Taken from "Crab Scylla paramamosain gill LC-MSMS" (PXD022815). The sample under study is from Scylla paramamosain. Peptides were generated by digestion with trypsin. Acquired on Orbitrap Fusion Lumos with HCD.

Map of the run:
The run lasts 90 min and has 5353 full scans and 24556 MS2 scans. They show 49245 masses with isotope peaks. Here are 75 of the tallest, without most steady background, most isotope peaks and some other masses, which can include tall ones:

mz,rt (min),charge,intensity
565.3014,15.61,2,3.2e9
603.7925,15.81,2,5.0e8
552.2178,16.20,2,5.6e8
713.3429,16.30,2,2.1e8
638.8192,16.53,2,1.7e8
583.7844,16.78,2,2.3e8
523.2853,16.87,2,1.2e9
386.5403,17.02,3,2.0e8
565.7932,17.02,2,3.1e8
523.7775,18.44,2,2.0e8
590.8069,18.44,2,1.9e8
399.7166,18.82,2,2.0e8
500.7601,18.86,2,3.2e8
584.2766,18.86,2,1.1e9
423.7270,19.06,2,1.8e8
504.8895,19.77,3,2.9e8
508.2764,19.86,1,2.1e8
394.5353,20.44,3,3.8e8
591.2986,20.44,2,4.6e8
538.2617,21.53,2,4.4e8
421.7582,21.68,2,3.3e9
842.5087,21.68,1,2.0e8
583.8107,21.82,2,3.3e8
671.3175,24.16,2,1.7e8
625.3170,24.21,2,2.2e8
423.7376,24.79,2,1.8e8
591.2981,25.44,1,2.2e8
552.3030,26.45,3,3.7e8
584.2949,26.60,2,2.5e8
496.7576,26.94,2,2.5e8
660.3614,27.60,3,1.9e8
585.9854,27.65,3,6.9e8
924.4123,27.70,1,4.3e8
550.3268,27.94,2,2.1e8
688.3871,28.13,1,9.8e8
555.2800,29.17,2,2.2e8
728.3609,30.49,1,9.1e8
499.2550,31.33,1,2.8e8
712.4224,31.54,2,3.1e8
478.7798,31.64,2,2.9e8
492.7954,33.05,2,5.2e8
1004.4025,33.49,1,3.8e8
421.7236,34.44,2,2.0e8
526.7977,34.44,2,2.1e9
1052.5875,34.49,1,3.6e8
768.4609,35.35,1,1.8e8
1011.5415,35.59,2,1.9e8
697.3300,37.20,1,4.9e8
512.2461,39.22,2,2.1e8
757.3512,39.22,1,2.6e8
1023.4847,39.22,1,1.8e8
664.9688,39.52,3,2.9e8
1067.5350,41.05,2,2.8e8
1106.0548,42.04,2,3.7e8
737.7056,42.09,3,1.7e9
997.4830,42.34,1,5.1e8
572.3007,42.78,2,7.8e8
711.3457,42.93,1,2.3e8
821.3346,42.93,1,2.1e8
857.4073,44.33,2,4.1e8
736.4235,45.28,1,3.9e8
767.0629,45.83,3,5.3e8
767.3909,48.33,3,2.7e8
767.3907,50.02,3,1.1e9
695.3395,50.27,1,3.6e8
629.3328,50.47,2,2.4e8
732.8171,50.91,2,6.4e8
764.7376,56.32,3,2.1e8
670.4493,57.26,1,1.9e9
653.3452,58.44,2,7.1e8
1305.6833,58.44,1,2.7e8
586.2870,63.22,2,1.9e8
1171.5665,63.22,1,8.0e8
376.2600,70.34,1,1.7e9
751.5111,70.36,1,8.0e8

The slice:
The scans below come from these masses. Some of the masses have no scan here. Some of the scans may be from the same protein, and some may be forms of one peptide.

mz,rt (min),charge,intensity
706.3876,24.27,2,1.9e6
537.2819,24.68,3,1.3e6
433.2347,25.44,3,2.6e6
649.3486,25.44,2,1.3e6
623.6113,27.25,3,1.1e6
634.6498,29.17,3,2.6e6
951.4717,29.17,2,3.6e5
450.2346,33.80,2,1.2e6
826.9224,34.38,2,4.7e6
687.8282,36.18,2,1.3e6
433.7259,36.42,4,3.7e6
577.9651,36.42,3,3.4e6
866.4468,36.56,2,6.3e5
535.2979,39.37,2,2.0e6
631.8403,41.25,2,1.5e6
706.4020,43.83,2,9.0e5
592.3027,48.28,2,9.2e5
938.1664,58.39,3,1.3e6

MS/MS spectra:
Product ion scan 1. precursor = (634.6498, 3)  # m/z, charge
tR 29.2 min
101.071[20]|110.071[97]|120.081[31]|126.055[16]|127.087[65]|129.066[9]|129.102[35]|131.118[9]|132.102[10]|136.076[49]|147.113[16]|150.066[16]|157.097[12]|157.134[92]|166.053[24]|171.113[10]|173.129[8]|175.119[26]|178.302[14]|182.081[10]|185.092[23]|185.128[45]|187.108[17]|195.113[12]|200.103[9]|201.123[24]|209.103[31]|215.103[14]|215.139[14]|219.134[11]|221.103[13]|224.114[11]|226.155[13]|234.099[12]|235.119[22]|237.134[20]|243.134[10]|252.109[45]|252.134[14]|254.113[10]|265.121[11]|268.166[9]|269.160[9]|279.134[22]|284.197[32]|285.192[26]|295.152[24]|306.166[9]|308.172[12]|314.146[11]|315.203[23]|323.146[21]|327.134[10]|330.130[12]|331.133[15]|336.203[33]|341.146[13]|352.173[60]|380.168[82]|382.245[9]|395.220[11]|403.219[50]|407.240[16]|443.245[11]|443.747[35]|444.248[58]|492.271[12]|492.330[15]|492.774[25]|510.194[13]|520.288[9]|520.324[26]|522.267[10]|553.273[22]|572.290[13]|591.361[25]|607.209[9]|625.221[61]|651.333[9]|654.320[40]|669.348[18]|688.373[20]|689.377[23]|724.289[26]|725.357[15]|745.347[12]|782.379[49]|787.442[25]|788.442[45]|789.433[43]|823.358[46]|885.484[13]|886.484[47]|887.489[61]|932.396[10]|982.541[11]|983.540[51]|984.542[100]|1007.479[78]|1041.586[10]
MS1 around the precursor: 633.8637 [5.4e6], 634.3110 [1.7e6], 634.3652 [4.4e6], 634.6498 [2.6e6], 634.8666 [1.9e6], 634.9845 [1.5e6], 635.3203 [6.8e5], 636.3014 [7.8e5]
Fragment annotation: 110.071: H immonium, 132.102: y1, 157.134: a2, 185.128: b2, 201.123: y2-H2O, 219.134: y2, 252.109: int(GGH), 284.197: b3, 306.166: y3, 308.172: int(VHA), 323.146: int(AGGH), 336.203: int(VVH), 403.219: y4, 407.240: int(VVHA), 492.330: a5, 520.324: b5, 522.267: y5-H2O, 591.361: b6, 654.320: y7, 725.357: y8, 782.379: y9, 1007.479: b10
Top candidate: AIVVHAGEDDLGAGGHPSSL
How sure: 0.99
Alternatives: -
From: superoxide dismutase (O3P69_010509, A0AAW0TTE9)

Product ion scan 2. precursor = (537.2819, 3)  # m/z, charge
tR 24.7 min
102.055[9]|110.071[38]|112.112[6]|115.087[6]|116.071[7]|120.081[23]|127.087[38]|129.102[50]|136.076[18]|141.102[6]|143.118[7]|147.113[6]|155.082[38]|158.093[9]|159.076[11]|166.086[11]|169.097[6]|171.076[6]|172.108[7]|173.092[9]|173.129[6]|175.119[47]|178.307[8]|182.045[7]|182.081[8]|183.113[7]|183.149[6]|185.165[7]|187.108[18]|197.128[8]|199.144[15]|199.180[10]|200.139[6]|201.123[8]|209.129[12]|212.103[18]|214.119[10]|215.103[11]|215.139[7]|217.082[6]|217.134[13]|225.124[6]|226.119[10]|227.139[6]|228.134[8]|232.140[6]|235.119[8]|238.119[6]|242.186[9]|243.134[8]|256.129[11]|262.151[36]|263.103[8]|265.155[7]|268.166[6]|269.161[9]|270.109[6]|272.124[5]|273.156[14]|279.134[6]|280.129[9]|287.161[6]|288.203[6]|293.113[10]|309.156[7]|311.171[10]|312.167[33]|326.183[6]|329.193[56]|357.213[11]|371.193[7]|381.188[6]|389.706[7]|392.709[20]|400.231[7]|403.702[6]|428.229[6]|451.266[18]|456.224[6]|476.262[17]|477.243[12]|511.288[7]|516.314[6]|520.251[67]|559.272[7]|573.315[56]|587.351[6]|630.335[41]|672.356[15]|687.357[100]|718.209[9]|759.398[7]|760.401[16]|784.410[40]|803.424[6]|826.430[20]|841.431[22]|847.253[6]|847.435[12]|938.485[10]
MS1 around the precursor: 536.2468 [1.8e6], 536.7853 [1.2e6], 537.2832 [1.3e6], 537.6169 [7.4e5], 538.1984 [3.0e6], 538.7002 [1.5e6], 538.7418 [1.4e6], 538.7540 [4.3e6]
Fragment annotation: 120.081: F immonium, 158.093: y1-NH3, 175.119: y1, 212.103: int(GPG), 232.140: y2, 242.186: b2, 270.109: int(DPG), 287.161: y5 2+, 309.156: int(PGPG), 312.167: y3-NH3, 329.193: y3, 357.213: b3, 392.709: y8 2+, 456.224: int(PGGPF), 476.262: y4, 573.315: y5, 630.335: y6, 672.356: b6, 687.357: y7, 784.410: y8, 826.430: b8, 841.431: y9, 938.485: y10
Top candidate: LKDVTDPGPGGPFPGR
How sure: 0.99
Alternatives: -
From: Peptidase S1 domain-containing protein (O3P69_001225, A0AAW0UPB3)

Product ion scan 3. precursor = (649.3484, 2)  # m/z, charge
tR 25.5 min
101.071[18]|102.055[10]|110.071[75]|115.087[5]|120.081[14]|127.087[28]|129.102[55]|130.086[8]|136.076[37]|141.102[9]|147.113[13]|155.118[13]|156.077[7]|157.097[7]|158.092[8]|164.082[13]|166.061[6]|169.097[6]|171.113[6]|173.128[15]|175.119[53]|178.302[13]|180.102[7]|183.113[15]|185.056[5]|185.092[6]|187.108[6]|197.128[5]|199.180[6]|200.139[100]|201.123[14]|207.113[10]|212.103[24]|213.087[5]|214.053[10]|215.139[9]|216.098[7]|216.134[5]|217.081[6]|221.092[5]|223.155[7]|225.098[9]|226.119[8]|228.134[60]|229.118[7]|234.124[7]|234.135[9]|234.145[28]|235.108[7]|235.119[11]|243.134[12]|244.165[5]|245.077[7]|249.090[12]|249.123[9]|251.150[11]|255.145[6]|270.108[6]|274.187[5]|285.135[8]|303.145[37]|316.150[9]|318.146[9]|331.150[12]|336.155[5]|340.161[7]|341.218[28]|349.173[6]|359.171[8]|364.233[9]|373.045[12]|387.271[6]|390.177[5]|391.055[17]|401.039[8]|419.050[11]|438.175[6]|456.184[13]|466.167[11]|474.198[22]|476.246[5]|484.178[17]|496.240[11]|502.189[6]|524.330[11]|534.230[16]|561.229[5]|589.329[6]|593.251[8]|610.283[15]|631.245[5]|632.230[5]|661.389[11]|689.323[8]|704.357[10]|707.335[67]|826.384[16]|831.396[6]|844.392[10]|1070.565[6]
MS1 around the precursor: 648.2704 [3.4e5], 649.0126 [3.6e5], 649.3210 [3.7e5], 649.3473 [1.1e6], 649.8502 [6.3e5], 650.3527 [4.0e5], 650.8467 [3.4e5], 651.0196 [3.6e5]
Fragment annotation: 110.071: H immonium, 120.081: F immonium, 129.102: y1-H2O, 130.086: y1-NH3, 147.113: y1, 200.139: a2, 216.134: y2-H2O, 228.134: b2, 234.145: y2, 341.218: b3, 349.173: y3, 359.171: int(PNF), 364.233: int(IIH), 474.198: int(PNFD), 496.240: y4, 561.229: int(PNFDS), 593.251: y5-NH3, 610.283: y5, 689.323: y6-H2O, 707.335: y6, 826.384: y7-H2O, 844.392: y7, 1070.565: y9
Top candidate: NIIIHPNFDSK
How sure: 0.99
Alternatives: -
From: Peptidase S1 domain-containing protein (O3P69_001225, A0AAW0UPB3)

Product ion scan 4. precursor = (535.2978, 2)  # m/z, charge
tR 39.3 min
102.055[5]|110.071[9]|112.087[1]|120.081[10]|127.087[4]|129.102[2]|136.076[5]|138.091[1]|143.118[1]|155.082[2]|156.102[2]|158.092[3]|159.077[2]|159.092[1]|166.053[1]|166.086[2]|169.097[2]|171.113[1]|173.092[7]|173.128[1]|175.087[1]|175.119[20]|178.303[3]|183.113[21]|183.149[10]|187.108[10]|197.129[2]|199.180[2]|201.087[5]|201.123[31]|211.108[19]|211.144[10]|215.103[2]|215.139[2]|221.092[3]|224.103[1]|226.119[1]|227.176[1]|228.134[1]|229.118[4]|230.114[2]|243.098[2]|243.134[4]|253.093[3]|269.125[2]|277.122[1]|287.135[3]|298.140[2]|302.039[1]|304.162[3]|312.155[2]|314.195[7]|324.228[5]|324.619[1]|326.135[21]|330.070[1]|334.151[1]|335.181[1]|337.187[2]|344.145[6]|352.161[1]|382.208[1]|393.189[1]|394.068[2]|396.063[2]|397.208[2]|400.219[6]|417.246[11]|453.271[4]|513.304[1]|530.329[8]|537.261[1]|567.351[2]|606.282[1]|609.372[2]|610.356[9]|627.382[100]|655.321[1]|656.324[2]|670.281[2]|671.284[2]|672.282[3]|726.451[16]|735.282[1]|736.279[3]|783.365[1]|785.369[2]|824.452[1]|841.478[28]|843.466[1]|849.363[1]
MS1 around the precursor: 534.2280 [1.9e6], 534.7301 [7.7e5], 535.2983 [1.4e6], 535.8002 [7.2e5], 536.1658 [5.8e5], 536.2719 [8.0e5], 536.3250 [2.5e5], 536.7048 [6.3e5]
Fragment annotation: 102.055: a1, 112.087: R-NH3 immonium, 158.092: y1-NH3, 175.119: y1, 183.149: int(PI-CO), 187.108: int(VD-CO), 197.129: int(VP), 199.180: int(IL-CO), 201.123: a2, 211.108: b2-H2O, 211.144: int(PI), 215.103: int(VD), 215.139: int(LE-CO), 227.176: int(IL), 229.118: b2, 243.134: int(LE), 287.135: y2-NH3, 304.162: y2, 312.155: int(DVP), 314.195: y5 2+, 324.228: int(PIL), 326.135: b3-H2O, 344.145: b3, 400.219: y3-NH3, 417.246: y3, 453.271: int(PILE), 513.304: y4-NH3, 530.329: y4, 609.372: y5-H2O, 610.356: y5-NH3, 627.382: y5, 726.451: y6, 824.452: y7-NH3, 841.478: y7
Top candidate: EVDVPILER
How sure: 0.99
Alternatives: -
From: Peptidase S1 domain-containing protein (O3P69_001225, A0AAW0UPB3)

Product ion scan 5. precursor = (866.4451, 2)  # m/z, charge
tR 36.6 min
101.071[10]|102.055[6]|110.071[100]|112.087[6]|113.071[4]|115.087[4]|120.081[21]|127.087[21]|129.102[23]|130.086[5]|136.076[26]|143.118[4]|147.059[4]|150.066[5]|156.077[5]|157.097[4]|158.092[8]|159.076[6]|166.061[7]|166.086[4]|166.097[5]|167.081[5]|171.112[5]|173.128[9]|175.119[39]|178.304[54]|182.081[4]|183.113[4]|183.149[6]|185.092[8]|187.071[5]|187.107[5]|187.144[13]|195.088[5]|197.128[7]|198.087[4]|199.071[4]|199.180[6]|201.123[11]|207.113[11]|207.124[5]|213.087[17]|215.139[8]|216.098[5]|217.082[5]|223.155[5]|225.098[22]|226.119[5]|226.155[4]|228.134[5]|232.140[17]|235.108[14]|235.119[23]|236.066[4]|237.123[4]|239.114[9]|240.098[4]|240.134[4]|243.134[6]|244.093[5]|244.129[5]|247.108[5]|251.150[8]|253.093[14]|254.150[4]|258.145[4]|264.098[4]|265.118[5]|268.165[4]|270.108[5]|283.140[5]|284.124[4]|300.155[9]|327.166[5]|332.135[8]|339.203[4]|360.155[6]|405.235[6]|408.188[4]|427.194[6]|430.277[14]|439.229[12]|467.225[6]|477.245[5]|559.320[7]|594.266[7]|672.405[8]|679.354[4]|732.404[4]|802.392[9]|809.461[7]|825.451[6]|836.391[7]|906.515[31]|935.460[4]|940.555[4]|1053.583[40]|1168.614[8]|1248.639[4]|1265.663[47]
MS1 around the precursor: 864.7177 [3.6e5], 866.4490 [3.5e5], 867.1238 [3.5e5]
Fragment annotation: 102.055: E immonium, 110.071: H immonium, 112.087: R-NH3 immonium, 120.081: F immonium, 158.092: y1-NH3, 175.119: y1, 187.144: a2, 197.128: b2-H2O, 215.139: b2, 360.155: int(PDF), 405.235: y7 2+, 430.277: y4, 439.229: a4, 467.225: b4, 477.245: int(PHLE), 559.320: y5, 594.266: int(PDFPH), 672.405: y6, 809.461: y7, 906.515: y8, 1053.583: y9, 1168.614: y10, 1248.639: y11-NH3, 1265.663: y11
Top candidate: TLDHPDFPHLEVGVR
How sure: 0.99
Alternatives: -
From: Peptidase S1 domain-containing protein (O3P69_001225, A0AAW0UPB3)

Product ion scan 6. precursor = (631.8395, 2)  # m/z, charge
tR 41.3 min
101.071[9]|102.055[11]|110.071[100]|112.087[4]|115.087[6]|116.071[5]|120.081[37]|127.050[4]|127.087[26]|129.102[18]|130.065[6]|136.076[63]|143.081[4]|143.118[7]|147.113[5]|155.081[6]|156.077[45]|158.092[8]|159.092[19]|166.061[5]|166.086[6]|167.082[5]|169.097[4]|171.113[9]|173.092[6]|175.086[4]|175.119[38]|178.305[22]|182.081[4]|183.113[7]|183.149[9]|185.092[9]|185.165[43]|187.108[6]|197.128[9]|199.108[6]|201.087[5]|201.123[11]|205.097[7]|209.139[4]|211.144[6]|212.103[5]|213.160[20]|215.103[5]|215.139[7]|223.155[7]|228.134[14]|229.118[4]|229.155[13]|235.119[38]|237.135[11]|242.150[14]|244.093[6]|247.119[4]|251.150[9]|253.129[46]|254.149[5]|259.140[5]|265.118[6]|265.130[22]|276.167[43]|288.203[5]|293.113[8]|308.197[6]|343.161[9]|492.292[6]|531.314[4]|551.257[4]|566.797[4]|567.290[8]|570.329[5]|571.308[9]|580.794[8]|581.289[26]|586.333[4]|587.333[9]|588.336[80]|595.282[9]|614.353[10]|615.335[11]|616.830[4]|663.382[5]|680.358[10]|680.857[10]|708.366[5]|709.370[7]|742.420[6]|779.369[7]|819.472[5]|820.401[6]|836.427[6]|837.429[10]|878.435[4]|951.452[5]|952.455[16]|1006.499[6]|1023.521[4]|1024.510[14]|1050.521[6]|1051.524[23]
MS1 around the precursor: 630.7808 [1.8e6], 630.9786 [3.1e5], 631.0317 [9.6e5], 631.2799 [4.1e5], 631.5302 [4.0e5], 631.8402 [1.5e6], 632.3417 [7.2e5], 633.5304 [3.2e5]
Fragment annotation: 101.071: Q immonium, 112.087: R-NH3 immonium, 120.081: F immonium, 158.092: y1-NH3, 175.119: y1, 185.165: a2, 213.160: b2, 259.140: y2-NH3, 276.167: y2, 595.282: y5, 708.366: y6, 836.427: y7, 951.452: y8, 1050.521: y9
Top candidate: VIVDQLGFDTR
How sure: 0.90
Alternatives: -
From: ATP-dependent 6-phosphofructokinase (O3P69_000522, A0AAW0UUZ1)

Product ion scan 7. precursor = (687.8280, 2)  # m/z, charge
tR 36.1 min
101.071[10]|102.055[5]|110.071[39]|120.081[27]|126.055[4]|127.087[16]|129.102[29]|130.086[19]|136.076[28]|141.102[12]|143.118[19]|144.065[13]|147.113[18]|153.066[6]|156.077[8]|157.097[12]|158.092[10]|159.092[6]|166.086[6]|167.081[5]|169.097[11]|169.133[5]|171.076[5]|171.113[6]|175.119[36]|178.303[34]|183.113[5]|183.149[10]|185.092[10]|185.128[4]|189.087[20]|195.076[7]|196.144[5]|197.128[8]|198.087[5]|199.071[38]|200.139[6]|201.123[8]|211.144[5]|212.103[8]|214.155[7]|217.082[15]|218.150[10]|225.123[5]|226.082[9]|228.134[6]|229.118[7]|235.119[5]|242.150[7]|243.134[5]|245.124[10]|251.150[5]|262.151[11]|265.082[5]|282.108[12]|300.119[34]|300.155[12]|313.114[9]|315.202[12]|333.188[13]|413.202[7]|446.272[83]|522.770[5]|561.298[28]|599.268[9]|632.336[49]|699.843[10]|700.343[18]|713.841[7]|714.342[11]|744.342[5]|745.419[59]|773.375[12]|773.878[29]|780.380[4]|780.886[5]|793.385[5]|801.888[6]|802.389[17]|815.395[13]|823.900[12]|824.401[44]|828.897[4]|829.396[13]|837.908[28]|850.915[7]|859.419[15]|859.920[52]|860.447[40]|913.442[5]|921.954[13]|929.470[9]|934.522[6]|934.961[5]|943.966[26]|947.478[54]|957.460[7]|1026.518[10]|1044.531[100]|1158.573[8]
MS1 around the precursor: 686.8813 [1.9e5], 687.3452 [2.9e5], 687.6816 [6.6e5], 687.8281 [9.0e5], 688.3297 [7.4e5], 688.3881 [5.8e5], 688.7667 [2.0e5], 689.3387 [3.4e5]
Fragment annotation: 158.092: y1-NH3, 175.119: y1, 189.087: a2, 199.071: b2-H2O, 217.082: b2, 245.124: y2-NH3, 262.151: y2, 282.108: int(PSD-H2O), 300.119: int(PSD), 300.155: int(DLA), 313.114: b3-H2O, 333.188: y3, 413.202: int(PSDL), 446.272: y4, 522.770: y10 2+, 561.298: y5, 599.268: int(PSDLAD), 632.336: y6, 745.419: y7, 860.447: y8, 929.470: y9-H2O, 947.478: y9, 1026.518: y10-H2O, 1044.531: y10, 1158.573: y11
Top candidate: DTNPSDLADLASR
How sure: 0.99
Alternatives: -
From: Bifunctional purine biosynthesis protein ATIC (O3P69_017433, A0AAW0TWC8)

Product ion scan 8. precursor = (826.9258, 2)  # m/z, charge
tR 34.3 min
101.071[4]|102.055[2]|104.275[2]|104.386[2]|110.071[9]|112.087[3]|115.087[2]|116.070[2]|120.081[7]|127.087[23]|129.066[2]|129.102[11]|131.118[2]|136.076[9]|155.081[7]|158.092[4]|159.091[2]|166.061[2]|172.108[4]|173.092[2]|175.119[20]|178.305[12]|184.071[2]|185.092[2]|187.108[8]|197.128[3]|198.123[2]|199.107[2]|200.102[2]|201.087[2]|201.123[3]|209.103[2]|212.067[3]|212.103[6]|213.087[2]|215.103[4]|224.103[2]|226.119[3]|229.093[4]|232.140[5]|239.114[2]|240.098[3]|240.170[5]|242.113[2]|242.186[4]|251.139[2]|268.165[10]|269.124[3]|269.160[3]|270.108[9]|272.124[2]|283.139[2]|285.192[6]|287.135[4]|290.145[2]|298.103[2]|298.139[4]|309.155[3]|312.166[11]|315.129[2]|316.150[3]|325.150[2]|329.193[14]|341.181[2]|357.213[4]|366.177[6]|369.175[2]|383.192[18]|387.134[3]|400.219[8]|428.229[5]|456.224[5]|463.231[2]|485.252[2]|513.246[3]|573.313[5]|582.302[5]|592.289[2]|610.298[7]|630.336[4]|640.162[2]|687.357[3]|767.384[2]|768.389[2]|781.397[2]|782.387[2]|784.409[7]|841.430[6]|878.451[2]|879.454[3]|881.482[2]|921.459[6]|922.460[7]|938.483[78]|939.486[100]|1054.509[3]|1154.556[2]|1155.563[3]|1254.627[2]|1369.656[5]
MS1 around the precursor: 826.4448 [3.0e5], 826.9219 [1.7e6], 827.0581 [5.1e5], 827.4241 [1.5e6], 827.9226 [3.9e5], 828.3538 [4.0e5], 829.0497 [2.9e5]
Compared with scan 2, this peptide measures about 43.01 Da heavier. Shared peaks include that scan's y2, y3, y5, y6, y7, y8, y9 and y10. Shifted by that mass: that scan's b2 to 285.192, b3 to 400.219.
Fragment annotation: 112.087: R-NH3 immonium, 120.081: F immonium, 158.092: y1-NH3, 175.119: y1, 212.103: int(GPG), 232.140: y2, 268.165: b2-NH3, 269.124: int(GPGG), 270.108: int(DPG), 285.192: b2, 298.139: int(DVT-H2O), 309.155: int(PGPG), 312.166: y3-NH3, 316.150: int(DVT), 329.193: y3, 366.177: int(PGPGG), 383.192: b3-NH3, 400.219: b3, 456.224: int(PGGPF), 463.231: int(PGPGGP), 573.313: y5, 630.336: y6, 687.357: y7, 767.384: y8-NH3, 784.409: y8, 841.430: y9, 921.459: y10-NH3, 938.483: y10, 1154.556: y12
Top candidate: LK[+43.0058]DVTDPGPGGPFPGR
How sure: 0.75
Alternatives: [+43.0058]-LKDVTDPGPGGPFPGR 0.15
From: Peptidase S1 domain-containing protein (O3P69_001225, A0AAW0UPB3)

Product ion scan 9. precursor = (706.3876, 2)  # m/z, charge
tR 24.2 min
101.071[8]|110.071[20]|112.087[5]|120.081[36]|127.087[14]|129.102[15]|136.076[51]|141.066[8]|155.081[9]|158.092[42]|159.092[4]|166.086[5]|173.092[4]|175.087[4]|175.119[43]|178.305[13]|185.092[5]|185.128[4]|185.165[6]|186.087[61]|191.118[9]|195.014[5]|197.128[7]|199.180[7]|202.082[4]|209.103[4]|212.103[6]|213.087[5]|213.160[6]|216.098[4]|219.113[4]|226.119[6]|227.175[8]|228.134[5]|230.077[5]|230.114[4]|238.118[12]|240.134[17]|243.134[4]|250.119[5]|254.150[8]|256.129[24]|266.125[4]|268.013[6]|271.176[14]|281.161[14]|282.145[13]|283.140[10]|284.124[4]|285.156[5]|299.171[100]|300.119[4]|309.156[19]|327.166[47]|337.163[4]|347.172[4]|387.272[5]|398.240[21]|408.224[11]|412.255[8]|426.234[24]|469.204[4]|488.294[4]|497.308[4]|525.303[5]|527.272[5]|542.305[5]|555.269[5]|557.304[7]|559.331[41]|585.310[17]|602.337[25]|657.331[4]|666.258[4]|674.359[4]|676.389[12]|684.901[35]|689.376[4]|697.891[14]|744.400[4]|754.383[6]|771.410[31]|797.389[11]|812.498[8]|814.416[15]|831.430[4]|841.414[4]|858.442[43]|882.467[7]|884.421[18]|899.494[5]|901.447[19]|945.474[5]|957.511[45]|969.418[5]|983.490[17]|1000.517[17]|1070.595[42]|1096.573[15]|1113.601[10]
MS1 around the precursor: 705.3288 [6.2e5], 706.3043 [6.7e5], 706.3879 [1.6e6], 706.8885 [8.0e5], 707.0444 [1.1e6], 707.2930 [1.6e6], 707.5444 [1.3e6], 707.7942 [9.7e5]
Fragment annotation: nothing assigned
Top candidate: unassigned

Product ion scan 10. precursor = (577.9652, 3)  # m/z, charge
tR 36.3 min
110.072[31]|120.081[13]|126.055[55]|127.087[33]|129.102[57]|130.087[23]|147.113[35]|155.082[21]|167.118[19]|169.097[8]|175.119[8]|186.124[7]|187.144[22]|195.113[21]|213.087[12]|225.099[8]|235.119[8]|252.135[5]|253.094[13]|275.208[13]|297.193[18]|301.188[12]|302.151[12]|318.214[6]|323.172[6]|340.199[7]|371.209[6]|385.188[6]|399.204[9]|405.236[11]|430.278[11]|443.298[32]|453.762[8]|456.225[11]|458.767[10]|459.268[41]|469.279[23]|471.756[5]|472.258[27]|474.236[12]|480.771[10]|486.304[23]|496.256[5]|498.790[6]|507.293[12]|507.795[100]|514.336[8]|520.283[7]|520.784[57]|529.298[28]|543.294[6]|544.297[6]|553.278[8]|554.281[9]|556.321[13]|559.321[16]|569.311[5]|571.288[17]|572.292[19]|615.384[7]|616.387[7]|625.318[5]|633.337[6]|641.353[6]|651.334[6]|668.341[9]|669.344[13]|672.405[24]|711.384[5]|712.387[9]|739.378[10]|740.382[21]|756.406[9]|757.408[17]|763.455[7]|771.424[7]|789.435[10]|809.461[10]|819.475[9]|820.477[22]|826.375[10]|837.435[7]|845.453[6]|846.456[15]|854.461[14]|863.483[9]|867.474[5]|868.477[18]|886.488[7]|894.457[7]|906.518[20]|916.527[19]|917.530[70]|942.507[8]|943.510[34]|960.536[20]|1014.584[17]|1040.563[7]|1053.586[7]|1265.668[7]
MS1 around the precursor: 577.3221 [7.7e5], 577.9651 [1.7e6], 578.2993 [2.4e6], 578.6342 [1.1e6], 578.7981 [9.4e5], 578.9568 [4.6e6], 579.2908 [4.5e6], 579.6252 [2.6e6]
The same neutral mass as scan 5, in a different charge state and at about the same time. Recurring here: that scan's y4, y5, y6, y7, y7 2+, y8, y9 and y11.
Fragment annotation: 110.072: H immonium, 120.081: F immonium, 175.119: y1, 187.144: a2, 405.236: y7 2+, 430.278: y4, 453.762: y8 2+, 559.321: y5, 572.292: precursor-NH3 3+, 633.337: y11 2+, 672.405: y6, 809.461: y7, 826.375: b7, 906.518: y8, 1053.586: y9, 1265.668: y11
Top candidate: TLDHPDFPHLEVGVR
How sure: 0.90
Alternatives: -
From: Peptidase S1 domain-containing protein (O3P69_001225, A0AAW0UPB3)

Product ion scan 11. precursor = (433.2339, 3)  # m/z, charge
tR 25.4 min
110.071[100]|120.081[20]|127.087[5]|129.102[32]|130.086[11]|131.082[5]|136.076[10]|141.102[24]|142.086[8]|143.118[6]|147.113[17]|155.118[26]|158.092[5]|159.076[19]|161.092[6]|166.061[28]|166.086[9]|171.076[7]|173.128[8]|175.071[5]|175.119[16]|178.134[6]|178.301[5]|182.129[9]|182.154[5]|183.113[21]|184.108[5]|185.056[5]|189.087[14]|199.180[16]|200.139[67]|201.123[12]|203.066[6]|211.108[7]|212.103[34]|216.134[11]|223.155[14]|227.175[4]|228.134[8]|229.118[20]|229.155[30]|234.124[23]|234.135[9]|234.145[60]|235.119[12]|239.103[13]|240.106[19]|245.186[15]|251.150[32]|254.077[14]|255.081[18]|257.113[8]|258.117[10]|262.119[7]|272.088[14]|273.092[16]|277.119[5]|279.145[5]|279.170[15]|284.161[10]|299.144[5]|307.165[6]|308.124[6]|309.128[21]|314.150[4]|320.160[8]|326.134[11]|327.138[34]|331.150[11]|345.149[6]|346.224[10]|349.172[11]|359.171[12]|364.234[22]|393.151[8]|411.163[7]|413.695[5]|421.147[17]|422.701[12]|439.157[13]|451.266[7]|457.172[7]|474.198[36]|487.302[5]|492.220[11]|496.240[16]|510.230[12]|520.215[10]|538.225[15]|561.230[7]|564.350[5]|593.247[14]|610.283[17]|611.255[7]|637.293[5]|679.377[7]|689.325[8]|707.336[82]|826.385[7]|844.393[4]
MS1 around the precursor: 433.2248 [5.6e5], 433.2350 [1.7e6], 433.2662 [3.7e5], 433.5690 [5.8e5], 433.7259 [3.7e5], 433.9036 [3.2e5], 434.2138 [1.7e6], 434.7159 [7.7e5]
The same neutral mass as scan 3, in a different charge state and at about the same time. Shared peaks include that scan's b2, y1, y2, y3, y4, y5, y6 and y7.
Fragment annotation: 110.071: H immonium, 120.081: F immonium, 129.102: y1-H2O, 130.086: y1-NH3, 147.113: y1, 166.086: y3-H2O 2+, 200.139: a2, 211.108: b2-NH3, 216.134: y2-H2O, 228.134: b2, 234.145: y2, 349.172: y3, 359.171: int(PNF), 364.234: int(IIH), 413.695: y7-H2O 2+, 422.701: y7 2+, 474.198: int(PNFD), 496.240: y4, 561.230: int(PNFDS), 610.283: y5, 689.325: y6-H2O, 707.336: y6, 826.385: y7-H2O, 844.393: y7
Top candidate: NIIIHPNFDSK
How sure: 0.99
Alternatives: -
From: Peptidase S1 domain-containing protein (O3P69_001225, A0AAW0UPB3)

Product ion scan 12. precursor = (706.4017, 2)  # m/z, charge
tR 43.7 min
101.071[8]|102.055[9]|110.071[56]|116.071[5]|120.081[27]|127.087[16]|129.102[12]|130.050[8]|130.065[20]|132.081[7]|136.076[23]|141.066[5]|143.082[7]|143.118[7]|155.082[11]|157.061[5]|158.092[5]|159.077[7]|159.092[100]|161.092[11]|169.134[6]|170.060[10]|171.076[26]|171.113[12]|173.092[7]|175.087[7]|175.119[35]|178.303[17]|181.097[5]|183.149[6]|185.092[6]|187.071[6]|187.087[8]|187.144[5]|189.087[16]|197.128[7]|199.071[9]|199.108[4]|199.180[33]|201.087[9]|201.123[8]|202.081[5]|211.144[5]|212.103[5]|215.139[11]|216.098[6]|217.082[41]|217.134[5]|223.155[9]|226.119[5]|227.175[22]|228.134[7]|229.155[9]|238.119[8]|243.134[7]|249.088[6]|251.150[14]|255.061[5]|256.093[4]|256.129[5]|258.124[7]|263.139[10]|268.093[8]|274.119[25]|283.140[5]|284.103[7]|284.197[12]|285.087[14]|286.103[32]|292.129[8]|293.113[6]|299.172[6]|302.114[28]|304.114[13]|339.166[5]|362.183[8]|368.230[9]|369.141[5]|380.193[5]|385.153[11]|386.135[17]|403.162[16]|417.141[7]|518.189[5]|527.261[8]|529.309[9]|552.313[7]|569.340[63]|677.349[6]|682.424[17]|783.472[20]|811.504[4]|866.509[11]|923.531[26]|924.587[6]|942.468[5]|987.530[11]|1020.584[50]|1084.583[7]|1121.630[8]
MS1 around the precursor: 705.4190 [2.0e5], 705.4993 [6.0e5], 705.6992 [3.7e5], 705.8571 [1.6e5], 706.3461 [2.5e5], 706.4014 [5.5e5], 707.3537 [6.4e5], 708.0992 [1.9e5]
Fragment annotation: 158.092: y1-NH3, 175.119: y1, 199.180: a2, 227.175: b2, 368.230: y3-NH3, 552.313: y5-NH3, 569.340: y5, 682.424: y6, 783.472: y7, 866.509: y8-CH4SO, 923.531: y9-CH4SO, 987.530: y9, 1020.584: y10-CH4SO, 1084.583: y10, 1121.630: y11-CH4SO
Top candidate: LLTPGM[+15.9949]TLPSPLR
How sure: 0.99
Alternatives: -
From: K Homology domain-containing protein (O3P69_003892, A0AAW0UFT1)

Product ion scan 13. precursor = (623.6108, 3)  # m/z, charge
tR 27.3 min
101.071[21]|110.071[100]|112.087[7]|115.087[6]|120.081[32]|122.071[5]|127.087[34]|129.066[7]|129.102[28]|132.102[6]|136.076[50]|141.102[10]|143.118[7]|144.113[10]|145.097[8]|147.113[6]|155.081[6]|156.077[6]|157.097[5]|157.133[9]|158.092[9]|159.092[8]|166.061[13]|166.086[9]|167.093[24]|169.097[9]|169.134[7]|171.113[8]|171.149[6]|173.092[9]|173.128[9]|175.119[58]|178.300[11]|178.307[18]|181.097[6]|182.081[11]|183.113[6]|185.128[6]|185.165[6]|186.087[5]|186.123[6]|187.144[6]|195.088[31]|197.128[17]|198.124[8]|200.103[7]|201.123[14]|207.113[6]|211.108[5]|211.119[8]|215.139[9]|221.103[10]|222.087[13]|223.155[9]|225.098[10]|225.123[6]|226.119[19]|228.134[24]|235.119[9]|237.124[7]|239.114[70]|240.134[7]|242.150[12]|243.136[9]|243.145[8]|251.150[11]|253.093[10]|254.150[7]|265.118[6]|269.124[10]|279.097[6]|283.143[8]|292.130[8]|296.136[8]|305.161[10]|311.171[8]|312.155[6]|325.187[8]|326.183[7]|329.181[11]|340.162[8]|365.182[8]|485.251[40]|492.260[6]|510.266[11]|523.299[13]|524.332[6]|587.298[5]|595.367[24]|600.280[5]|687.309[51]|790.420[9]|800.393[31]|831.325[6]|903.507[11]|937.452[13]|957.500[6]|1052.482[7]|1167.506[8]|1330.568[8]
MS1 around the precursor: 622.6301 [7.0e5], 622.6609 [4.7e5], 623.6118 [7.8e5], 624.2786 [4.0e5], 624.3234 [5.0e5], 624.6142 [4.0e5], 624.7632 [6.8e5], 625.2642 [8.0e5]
Fragment annotation: 101.071: Q immonium, 110.071: H immonium, 112.087: R-NH3 immonium, 120.081: F immonium, 136.076: Y immonium, 158.092: y1-NH3, 175.119: y1, 211.119: a2, 221.103: b2-H2O, 239.114: b2, 292.130: y4-NH3 2+, 305.161: y2-NH3, 340.162: b3, 485.251: y3, 600.280: y4, 687.309: y5, 800.393: y6, 937.452: y7, 1052.482: y8, 1167.506: y9, 1330.568: y10
Top candidate: THTAQYDDHISDYFR
How sure: 0.99
Alternatives: -
From: Bifunctional purine biosynthesis protein ATIC (O3P69_017433, A0AAW0TWC8)

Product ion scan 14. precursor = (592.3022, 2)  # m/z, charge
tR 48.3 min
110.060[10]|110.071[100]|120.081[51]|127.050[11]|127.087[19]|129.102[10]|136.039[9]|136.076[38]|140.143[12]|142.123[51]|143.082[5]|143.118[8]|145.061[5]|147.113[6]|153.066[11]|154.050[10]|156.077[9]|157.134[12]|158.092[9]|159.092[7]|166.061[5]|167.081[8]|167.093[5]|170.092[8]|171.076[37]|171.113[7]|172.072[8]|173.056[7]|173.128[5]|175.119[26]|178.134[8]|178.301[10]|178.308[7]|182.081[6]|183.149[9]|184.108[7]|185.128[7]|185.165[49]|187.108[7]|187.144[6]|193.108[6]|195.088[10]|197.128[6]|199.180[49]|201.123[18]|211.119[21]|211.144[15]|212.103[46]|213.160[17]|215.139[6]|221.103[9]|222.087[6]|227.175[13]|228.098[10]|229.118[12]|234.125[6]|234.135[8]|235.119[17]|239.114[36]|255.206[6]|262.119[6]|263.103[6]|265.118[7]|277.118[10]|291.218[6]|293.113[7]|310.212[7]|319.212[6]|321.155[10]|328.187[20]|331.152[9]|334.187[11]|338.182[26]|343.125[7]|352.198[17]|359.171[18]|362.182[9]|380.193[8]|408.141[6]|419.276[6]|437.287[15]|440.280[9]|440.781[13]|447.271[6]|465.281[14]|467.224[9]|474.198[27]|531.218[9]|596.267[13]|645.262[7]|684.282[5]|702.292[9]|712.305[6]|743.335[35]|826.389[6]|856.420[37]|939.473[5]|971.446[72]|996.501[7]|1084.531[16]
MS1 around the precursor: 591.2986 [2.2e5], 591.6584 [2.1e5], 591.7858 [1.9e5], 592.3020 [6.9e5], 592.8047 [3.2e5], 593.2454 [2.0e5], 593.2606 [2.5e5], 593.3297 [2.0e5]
Fragment annotation: nothing assigned
Top candidate: unassigned

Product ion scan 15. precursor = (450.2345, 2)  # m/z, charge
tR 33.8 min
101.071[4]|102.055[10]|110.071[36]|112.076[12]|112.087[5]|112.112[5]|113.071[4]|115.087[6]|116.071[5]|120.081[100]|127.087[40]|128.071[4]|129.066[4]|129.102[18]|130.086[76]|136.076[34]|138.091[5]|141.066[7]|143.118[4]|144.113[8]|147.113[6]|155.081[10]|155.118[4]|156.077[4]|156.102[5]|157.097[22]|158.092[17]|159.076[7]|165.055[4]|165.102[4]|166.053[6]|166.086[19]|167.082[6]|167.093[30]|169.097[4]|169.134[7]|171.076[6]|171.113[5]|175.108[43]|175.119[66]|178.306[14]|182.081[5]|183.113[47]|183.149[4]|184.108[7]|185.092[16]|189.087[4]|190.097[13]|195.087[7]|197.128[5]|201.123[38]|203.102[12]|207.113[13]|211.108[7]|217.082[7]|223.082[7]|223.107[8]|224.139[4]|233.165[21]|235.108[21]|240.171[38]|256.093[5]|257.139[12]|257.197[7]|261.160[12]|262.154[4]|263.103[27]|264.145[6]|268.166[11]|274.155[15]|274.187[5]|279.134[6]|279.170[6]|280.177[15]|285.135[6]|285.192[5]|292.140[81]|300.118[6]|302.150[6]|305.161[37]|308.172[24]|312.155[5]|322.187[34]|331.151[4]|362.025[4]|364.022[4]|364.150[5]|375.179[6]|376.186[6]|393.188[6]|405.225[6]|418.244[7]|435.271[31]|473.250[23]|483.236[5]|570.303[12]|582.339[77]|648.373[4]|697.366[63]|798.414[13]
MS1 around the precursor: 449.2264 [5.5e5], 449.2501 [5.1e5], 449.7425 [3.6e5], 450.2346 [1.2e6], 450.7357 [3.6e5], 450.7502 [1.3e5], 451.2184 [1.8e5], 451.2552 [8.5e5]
Fragment annotation: 112.087: R-NH3 immonium, 120.081: F immonium, 158.092: y1-NH3, 175.108: a2, 175.119: y1, 185.092: b2-H2O, 203.102: b2, 300.118: b3-H2O, 305.161: y2-NH3, 322.187: y2, 364.150: int(TDF), 376.186: int(DFI), 418.244: y3-NH3, 435.271: y3, 582.339: y4, 697.366: y5, 798.414: y6
Top candidate: TTDFIFR
How sure: 0.99
Alternatives: -
From: ATP-dependent 6-phosphofructokinase (O3P69_000522, A0AAW0UUZ1)

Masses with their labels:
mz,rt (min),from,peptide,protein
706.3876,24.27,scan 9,no label,-
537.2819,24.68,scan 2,LKDVTDPGPGGPFPGR,Peptidase S1 domain-containing protein (A0AAW0UPB3)
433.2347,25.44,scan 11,NIIIHPNFDSK,Peptidase S1 domain-containing protein (A0AAW0UPB3)
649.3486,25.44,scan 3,NIIIHPNFDSK,Peptidase S1 domain-containing protein (A0AAW0UPB3)
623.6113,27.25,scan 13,THTAQYDDHISDYFR,Bifunctional purine biosynthesis protein ATIC (A0AAW0TWC8)
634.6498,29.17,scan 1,AIVVHAGEDDLGAGGHPSSL,superoxide dismutase (A0AAW0TTE9)
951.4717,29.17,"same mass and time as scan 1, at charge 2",AIVVHAGEDDLGAGGHPSSL,superoxide dismutase (A0AAW0TTE9)
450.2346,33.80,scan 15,TTDFIFR,ATP-dependent 6-phosphofructokinase (A0AAW0UUZ1)
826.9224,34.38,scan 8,LK[+43.0058]DVTDPGPGGPFPGR (site uncertain),Peptidase S1 domain-containing protein (A0AAW0UPB3)
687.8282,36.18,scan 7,DTNPSDLADLASR,Bifunctional purine biosynthesis protein ATIC (A0AAW0TWC8)
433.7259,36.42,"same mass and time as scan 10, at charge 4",TLDHPDFPHLEVGVR,Peptidase S1 domain-containing protein (A0AAW0UPB3)
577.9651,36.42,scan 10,TLDHPDFPHLEVGVR,Peptidase S1 domain-containing protein (A0AAW0UPB3)
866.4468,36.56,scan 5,TLDHPDFPHLEVGVR,Peptidase S1 domain-containing protein (A0AAW0UPB3)
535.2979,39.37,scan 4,EVDVPILER,Peptidase S1 domain-containing protein (A0AAW0UPB3)
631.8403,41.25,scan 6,VIVDQLGFDTR,ATP-dependent 6-phosphofructokinase (A0AAW0UUZ1)
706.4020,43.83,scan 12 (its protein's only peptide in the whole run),LLTPGM[+15.9949]TLPSPLR,K Homology domain-containing protein (A0AAW0UFT1) (rests on one peptide)
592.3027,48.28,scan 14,no label,-
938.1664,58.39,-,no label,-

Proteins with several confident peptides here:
- Scans 2, 3, 4, 5, 8, 10 and 11: 4 peptides of Peptidase S1 domain-containing protein (O3P69_001225, A0AAW0UPB3). These scans cover residues 108-123, 196-221 and 283-291 of its 380 residues.
- Scans 6 and 15: 2 peptides of ATP-dependent 6-phosphofructokinase (O3P69_000522, A0AAW0UUZ1). These scans cover residues 470-480 and 843-849 of its 982 residues.
- Scans 7 and 13: 2 peptides of Bifunctional purine biosynthesis protein ATIC (O3P69_017433, A0AAW0TWC8). These scans cover residues 81-93 and 181-195 of its 592 residues.